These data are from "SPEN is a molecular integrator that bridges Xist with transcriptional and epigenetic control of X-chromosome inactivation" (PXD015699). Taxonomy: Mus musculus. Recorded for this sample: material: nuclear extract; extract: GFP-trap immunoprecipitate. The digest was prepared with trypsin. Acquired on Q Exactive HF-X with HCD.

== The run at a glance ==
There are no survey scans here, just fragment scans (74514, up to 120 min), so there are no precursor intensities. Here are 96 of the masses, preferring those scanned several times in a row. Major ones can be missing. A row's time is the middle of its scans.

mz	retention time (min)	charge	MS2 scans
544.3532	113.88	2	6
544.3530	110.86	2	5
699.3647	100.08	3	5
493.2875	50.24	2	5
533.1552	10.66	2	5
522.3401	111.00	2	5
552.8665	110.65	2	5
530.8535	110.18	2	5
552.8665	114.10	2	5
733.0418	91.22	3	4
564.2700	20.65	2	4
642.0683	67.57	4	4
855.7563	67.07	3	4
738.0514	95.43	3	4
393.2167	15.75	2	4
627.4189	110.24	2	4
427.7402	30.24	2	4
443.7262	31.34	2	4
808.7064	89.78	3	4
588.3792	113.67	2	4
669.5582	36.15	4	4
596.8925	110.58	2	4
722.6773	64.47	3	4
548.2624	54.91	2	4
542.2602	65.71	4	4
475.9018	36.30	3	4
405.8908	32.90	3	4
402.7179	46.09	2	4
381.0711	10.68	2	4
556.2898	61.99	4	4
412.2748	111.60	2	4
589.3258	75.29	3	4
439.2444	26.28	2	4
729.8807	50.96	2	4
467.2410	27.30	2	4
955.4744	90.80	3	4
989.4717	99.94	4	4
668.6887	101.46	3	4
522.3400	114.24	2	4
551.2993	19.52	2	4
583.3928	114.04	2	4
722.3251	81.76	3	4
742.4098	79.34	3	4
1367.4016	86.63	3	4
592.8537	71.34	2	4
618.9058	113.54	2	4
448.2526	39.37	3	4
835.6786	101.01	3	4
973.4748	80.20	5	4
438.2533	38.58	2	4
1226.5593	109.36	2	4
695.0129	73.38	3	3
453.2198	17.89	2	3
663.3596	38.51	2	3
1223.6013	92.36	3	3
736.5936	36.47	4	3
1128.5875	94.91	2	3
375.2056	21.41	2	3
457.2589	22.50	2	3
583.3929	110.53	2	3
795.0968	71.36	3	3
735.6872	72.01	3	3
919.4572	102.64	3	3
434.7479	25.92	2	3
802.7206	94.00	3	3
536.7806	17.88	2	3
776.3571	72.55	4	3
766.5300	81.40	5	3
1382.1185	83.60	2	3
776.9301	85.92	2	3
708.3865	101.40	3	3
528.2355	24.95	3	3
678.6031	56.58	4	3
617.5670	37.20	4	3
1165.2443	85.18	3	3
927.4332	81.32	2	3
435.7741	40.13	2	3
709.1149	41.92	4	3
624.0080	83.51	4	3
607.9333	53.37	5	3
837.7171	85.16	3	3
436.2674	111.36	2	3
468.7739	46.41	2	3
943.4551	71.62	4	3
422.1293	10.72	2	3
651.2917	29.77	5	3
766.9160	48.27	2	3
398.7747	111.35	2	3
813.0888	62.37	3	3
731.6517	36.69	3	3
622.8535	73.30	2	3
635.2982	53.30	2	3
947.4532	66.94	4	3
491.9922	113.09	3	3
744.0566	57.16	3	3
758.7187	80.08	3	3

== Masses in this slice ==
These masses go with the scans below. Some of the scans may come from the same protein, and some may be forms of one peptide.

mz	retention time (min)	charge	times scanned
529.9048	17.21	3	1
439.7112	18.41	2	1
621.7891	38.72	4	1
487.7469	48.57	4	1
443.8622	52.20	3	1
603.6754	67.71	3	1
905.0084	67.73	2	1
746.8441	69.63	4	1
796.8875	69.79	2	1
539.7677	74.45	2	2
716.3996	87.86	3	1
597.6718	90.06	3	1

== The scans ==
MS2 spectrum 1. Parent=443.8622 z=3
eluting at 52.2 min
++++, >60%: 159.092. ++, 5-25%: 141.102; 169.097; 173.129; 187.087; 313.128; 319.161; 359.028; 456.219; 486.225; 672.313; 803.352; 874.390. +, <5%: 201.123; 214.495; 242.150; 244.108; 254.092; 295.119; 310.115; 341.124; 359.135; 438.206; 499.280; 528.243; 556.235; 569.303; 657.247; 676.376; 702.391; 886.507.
Candidates: {"DGWPAMCIHGDK": "99%"}
Marked peaks:
mz,ion
159.092,imm(W)
141.102,PA-CO internal
169.097,PA internal
874.390,y8
803.352,y7
486.225,y9^2+
456.219,y4
672.313,y6
319.161,y3
359.135,b3
341.124,b3-H2O
569.303,y5
310.115,HGD internal
244.108,GW internal
438.206,y4-H2O

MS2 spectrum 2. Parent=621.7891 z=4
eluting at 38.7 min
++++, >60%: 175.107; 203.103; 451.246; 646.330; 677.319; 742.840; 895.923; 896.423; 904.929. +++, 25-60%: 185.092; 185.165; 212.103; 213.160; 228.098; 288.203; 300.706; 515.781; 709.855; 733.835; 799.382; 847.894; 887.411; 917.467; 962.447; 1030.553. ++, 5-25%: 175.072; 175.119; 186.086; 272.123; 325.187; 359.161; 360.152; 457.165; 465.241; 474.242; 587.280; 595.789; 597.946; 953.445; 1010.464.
Candidates: {"TTSSANNPNLMYQDECDRRLR": "99%"}
Marked peaks:
mz,ion
896.423,y14-NH3^2+
904.929,y14^2+
175.107,a2
895.923,y14-H2O^2+
742.840,y11^2+
677.319,y10^2+
203.103,b2
733.835,y11-H2O^2+
212.103,NP internal
185.092,b2-H2O
799.382,y12^2+
847.894,y13-NH3^2+
288.203,y2
300.706,y4^2+
953.445,y15-NH3^2+
175.119,y1
465.241,y7-H2O^2+
272.123,b3-H2O
1010.464,y16-NH3^2+
587.280,y9-NH3^2+
595.789,y9^2+
360.152,SSAN internal
186.086,AN internal
325.187,PNL internal
474.242,y7^2+
175.072,SS internal

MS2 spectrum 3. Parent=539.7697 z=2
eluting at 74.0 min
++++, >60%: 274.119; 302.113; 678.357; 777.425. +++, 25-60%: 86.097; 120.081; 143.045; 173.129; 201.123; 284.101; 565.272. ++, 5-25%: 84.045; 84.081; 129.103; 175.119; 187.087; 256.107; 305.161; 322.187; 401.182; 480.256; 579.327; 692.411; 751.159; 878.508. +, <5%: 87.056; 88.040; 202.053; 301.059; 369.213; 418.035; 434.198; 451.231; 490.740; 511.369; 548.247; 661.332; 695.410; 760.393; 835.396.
Candidates: {"DWVLNEFR": "99%"}
Marked peaks:
mz,ion
274.119,a2
302.113,b2
678.357,y5
777.425,y6
86.097,imm(L/I)
565.272,y4
120.081,imm(F)
284.101,b2-H2O
322.187,y2
175.119,y1
401.182,b3
84.045,imm(E-H2O)
305.161,y2-NH3
451.231,y3
661.332,y5-NH3
548.247,y4-NH3
88.040,a1
87.056,imm(N)
760.393,y6-NH3

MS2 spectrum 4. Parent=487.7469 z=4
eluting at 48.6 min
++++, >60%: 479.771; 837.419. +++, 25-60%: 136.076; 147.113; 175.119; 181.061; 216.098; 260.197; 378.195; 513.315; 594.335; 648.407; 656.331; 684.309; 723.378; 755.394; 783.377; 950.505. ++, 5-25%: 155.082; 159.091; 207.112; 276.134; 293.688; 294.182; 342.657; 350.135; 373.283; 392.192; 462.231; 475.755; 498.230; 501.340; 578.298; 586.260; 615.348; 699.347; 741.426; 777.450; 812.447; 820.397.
Candidates: {"SQPERDWVLNEFRSGK": "90%"}
Marked peaks:
mz,ion
837.419,y7
783.377,PERDWV internal
147.113,y1
216.098,b2
684.309,PERDW internal
950.505,y8
594.335,y5
723.378,y6
159.091,imm(W)
578.298,y14^3+
498.230,PERD internal
820.397,y7-NH3
475.755,y8^2+

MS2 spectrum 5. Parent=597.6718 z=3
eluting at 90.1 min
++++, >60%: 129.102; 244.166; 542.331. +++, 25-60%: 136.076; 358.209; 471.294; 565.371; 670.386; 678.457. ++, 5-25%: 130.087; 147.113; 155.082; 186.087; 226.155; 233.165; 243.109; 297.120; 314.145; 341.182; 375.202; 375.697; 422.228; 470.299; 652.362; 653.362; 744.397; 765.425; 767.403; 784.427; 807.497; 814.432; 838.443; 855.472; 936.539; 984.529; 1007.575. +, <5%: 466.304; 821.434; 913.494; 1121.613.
Candidates: {"[-18.0106]-ELIKVLEEANQAINPK": "65%", "anything else": "35%"}
Marked peaks:
mz,ion
129.102,y1-H2O
244.166,y2
542.331,y5
358.209,y3
471.294,y4
565.371,b5
670.386,y6
678.457,b6
784.427,y7
807.497,b7
936.539,b8
147.113,y1
653.362,y6-NH3
341.182,y3-NH3
186.087,AN internal
767.403,y7-NH3
226.155,y2-H2O
314.145,ANQ internal
130.087,y1-NH3
243.109,NQ internal
470.299,KVLE internal
1007.575,b9
838.443,y8-NH3
855.472,y8
814.432,b15-NH3^2+
765.425,b14-H2O^2+
466.304,b4
1121.613,b10

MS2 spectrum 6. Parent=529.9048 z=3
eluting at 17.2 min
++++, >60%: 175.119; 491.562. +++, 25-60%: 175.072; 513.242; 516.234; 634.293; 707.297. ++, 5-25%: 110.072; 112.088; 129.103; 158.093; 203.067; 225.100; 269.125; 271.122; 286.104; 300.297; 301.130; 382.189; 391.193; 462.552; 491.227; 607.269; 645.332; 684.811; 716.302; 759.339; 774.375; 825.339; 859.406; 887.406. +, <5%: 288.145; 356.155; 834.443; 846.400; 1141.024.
Candidates: {"DSTSYRDRSETDR": "90%"}
Marked peaks:
mz,ion
175.119,y1
491.562,y12^3+
634.293,y10-NH3^2+
707.297,b12^2+
175.072,a2
684.811,y11-NH3^2+
382.189,y6^2+
112.088,imm(R-NH3)
203.067,b2
825.339,b7
607.269,y5
158.093,y1-NH3
391.193,y3
491.227,b8^2+
286.104,b3-H2O
462.552,y11^3+

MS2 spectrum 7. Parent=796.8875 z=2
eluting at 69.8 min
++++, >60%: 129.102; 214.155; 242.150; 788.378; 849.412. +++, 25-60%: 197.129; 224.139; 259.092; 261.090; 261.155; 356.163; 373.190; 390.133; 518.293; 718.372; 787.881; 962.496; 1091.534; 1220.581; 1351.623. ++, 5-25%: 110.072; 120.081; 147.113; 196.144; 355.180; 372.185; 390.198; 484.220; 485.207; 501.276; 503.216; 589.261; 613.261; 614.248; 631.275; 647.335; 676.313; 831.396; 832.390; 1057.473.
Candidates: {"QLMEEIMAEKENK": "99%"}
Marked peaks:
mz,ion
214.155,a2
788.378,precursor-NH3^2+
129.102,y1-H2O
242.150,b2
849.412,y7
787.881,precursor-H2O^2+
356.163,b3-NH3
718.372,y6
261.090,ME internal
1351.623,y11
261.155,y2
518.293,y4
962.496,y8
224.139,b2-H2O
390.133,MEE internal
1220.581,y10
259.092,EE internal
1091.534,y9
373.190,b3
614.248,b5-NH3
485.207,b4-NH3
147.113,y1
647.335,y5
372.185,y3-H2O
390.198,y3
484.220,b4-H2O
613.261,b5-H2O
676.313,y11^2+
503.216,LMEE internal
832.390,y7-NH3
355.180,b3-H2O
631.275,b5
831.396,y7-H2O
1057.473,b9-H2O

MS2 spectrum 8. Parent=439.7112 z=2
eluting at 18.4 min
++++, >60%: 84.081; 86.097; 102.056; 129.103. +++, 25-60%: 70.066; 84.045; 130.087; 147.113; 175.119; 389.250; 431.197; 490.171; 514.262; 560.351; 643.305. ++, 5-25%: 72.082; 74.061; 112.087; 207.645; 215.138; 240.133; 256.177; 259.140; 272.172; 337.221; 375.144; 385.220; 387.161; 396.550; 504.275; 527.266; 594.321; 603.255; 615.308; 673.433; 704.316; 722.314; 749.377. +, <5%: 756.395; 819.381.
Candidates: {"RCDDLTR": "99%"}
Marked peaks:
mz,ion
86.097,imm(L/I)
175.119,y1
490.171,b4
431.197,precursor-NH3^2+
389.250,y3
112.087,imm(R-NH3)
74.061,imm(T)
375.144,b3
504.275,y4
722.314,y6
259.140,y2-NH3
603.255,b5

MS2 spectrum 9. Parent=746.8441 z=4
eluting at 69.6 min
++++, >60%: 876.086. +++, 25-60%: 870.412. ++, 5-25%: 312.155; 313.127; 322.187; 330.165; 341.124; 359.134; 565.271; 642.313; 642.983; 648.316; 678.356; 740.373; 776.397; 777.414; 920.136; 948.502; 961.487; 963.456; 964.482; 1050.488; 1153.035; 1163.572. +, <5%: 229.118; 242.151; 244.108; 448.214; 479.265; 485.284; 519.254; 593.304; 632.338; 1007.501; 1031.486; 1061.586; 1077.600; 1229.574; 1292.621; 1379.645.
Candidates: {"DGWPAM[+15.9949]CIHGD[-18.0106]KSQPERDWVLNEFR": "10%", "DGWPAM[+15.9949]CIHGDKSQPE[-18.0106]RDWVLNEFR": "10%", "DGWPAM[+15.9949]CIHGDKS[-18.0106]QPERDWVLNEFR": "10%", "DGWPAM[+15.9949]CIHGDKSQPERD[-18.0106]WVLNEFR": "10%", "anything else": "60%"}
These differ only in where the modification sits.
Marked peaks, taking the likeliest candidate:
mz,ion
876.086,y22^3+
322.187,y2
678.356,y5
565.271,y4
359.134,b3
341.124,b3-H2O
1229.574,y20^2+
244.108,GW internal

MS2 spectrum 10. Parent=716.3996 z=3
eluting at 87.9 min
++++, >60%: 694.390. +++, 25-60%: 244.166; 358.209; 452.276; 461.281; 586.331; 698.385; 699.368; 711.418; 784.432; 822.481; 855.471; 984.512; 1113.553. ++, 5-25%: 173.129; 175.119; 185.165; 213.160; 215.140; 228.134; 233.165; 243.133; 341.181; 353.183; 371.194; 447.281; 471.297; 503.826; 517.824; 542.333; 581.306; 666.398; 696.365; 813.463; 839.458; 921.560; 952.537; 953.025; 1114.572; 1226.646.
Candidates: {"[-17.0265]-QARELIKVLEEANQAINPK": "99%"}
Marked peaks:
mz,ion
694.390,b6
244.166,y2
822.481,b7
1113.553,y10
358.209,y3
984.512,y9
855.471,y8
784.432,y7
461.281,b8^2+
452.276,b8-H2O^2+
243.133,EL internal
581.306,b5
215.140,EL-CO internal
1226.646,y11
185.165,VL-CO internal
542.333,y5
228.134,IN internal
213.160,VL internal
666.398,a6
921.560,b8
341.181,y3-NH3
517.824,b9^2+
471.297,y4

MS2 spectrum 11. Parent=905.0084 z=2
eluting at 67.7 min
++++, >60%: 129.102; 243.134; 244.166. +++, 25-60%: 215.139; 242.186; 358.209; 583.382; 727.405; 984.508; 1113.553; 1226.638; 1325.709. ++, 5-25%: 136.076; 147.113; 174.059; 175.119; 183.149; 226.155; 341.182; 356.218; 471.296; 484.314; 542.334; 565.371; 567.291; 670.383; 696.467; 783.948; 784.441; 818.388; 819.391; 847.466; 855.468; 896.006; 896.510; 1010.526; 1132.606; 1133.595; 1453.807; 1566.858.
Relative to scan 10, this peptide measures about 338.17 Da lighter. The peaks in common include that scan's y2, y3, y4, y5, y8, y9, y10 and y11. Moved by the same mass: that scan's b5 to 243.134 (b2 here), b6 to 356.218 (b3 here), b7 to 484.314 (b4 here), b8 to 583.382 (b5 here).
Candidates: {"ELIKVLEEANQAINPK": "99%"}
Marked peaks:
mz,ion
129.102,y1-H2O
244.166,y2
243.134,b2
1226.638,y11
358.209,y3
583.382,b5
1113.553,y10
1325.709,y12
242.186,IK internal
215.139,a2
727.405,y13^2+
984.508,y9
565.371,b5-H2O
356.218,b3
341.182,y3-NH3
855.468,y8
896.510,precursor-H2O^2+ iso1
147.113,y1
896.006,precursor-H2O^2+
1453.807,y13
226.155,y2-H2O
696.467,b6
484.314,b4
471.296,y4
670.383,y6
542.334,y5
783.948,y14^2+

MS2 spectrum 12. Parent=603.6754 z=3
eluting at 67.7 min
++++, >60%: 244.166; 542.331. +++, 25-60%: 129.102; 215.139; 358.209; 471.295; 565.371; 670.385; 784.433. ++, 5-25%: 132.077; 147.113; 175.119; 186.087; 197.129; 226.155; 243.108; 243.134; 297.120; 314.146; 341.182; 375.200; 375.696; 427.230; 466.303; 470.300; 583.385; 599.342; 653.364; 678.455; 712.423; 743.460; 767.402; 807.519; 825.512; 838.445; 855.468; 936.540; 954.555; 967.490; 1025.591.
Same neutral mass as scan 11, at another charge and at about the same time. Shared peaks include scan 11's b5, y1, y2, y3, y4, y5, y6 and y8.
Candidates: {"ELIKVLEEANQAINPK": "99%"}
Marked peaks:
mz,ion
244.166,y2
542.331,y5
129.102,y1-H2O
358.209,y3
215.139,a2
471.295,y4
670.385,y6
784.433,y7
565.371,b5-H2O
243.134,b2
653.364,y6-NH3
678.455,b6-H2O
341.182,y3-NH3
147.113,y1
226.155,y2-H2O
767.402,y7-NH3
243.108,NQ internal
583.385,b5
314.146,ANQ internal
470.300,KVLE internal
936.540,b8-H2O
855.468,y8
186.087,AN internal
838.445,y8-NH3
954.555,b8
1025.591,b9
825.512,b7
427.230,NQAI internal
967.490,y9-NH3
466.303,b4-H2O

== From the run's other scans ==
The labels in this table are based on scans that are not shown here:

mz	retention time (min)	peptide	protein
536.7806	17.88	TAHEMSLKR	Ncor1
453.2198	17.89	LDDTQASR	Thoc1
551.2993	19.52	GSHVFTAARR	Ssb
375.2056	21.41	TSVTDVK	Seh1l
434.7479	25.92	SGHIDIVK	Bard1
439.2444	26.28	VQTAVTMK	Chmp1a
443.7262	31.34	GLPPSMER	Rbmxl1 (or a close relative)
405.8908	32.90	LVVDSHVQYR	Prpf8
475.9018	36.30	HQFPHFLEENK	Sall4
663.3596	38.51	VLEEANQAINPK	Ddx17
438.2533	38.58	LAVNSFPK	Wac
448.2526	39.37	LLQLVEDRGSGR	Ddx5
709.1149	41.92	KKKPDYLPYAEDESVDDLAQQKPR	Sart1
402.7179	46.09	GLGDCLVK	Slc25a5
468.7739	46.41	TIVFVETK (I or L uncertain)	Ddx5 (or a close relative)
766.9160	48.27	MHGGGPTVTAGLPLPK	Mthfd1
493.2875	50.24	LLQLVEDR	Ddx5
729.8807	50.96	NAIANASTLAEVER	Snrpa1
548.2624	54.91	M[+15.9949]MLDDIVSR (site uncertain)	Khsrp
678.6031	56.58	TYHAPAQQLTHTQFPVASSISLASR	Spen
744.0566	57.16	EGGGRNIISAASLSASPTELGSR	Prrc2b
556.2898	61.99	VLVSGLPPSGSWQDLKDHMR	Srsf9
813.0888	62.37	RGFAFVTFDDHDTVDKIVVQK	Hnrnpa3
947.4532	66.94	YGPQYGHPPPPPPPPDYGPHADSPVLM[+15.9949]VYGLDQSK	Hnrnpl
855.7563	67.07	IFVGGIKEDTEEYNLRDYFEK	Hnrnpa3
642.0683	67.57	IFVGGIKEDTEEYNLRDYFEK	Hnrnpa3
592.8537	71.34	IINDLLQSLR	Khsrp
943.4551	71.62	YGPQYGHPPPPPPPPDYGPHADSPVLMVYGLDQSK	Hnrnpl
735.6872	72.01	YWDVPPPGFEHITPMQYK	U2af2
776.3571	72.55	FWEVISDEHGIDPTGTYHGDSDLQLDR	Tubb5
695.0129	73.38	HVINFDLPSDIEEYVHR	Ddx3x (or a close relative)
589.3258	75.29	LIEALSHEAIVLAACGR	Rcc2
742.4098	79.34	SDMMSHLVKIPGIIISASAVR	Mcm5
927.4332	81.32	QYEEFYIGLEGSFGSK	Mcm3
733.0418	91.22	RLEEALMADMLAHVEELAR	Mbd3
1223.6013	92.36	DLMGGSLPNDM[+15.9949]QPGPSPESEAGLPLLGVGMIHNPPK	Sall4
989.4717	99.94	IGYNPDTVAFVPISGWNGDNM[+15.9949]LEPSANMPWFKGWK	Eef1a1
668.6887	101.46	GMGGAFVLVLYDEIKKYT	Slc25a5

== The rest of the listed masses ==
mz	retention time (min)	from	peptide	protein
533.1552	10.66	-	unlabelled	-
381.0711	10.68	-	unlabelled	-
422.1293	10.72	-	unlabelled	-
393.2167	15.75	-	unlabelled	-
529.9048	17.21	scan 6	DSTSYRDRSETDR	Ddx17
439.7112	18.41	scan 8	RCDDLTR	Ddx17
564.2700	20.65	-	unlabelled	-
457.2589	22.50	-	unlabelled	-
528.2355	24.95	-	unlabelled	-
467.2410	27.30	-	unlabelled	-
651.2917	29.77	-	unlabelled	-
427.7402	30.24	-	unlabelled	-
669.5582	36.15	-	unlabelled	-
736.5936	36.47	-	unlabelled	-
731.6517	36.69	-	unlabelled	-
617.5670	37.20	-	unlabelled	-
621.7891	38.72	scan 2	TTSSANNPNLMYQDECDRRLR	Ddx17
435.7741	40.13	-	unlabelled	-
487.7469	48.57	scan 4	SQPERDWVLNEFRSGK	Ddx17
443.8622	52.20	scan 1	DGWPAMCIHGDK	Ddx17
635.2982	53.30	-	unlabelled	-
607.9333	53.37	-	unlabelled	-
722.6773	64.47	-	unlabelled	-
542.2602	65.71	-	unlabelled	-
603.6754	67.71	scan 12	ELIKVLEEANQAINPK	Ddx17
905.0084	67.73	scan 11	ELIKVLEEANQAINPK	Ddx17
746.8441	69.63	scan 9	DGWPAM[+15.9949]CIHGD[-18.0106]KSQPERDWVLNEFR (only a guess)	Ddx17, if the peptide is right
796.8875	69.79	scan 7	QLMEEIMAEKENK	Ddx17
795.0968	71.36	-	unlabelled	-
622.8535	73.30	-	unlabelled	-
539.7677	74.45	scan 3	DWVLNEFR	Ddx17
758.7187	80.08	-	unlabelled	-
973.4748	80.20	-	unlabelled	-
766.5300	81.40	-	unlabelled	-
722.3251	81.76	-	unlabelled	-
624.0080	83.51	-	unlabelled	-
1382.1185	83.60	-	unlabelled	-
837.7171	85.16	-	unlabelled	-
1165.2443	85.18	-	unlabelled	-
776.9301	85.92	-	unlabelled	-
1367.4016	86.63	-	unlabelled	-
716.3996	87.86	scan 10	[-17.0265]-QARELIKVLEEANQAINPK	Ddx17
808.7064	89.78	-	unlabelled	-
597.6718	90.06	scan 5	[-18.0106]-ELIKVLEEANQAINPK (uncertain)	Ddx17, if the peptide is right
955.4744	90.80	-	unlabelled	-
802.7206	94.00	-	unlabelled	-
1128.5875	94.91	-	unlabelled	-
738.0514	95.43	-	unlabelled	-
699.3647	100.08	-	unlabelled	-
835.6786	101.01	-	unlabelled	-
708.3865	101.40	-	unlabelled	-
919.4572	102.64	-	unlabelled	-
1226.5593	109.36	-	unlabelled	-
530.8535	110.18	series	probably an ethoxylated polymer, one of a series with steps of C2H4O	-
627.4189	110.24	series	probably an ethoxylated polymer, one of a series with steps of C2H4O	-
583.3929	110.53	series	probably an ethoxylated polymer, one of a series with steps of C2H4O	-
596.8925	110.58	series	probably an ethoxylated polymer, one of a series with steps of C2H4O	-
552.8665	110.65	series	probably an ethoxylated polymer, one of a series with steps of C2H4O	-
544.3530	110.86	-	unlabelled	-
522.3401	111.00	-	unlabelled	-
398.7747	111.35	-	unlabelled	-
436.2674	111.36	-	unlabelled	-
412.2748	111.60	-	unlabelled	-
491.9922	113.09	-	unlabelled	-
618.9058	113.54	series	probably an ethoxylated polymer, one of a series with steps of C2H4O	-
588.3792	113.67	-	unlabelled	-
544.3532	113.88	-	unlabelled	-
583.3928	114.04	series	probably an ethoxylated polymer, one of a series with steps of C2H4O	-
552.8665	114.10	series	probably an ethoxylated polymer, one of a series with steps of C2H4O	-
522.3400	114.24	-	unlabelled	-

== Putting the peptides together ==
- Scans 1, 2, 3, 4, 6, 7, 8, 10, 11 and 12: 9 peptides of Probable ATP-dependent RNA helicase DDX17 (Ddx17, Q501J6). These scans cover residues 329-341, 351-357, 362-389, 450-468, 490-510 and 519-531 of its 650 residues. Scans 5 and 9 may belong here too.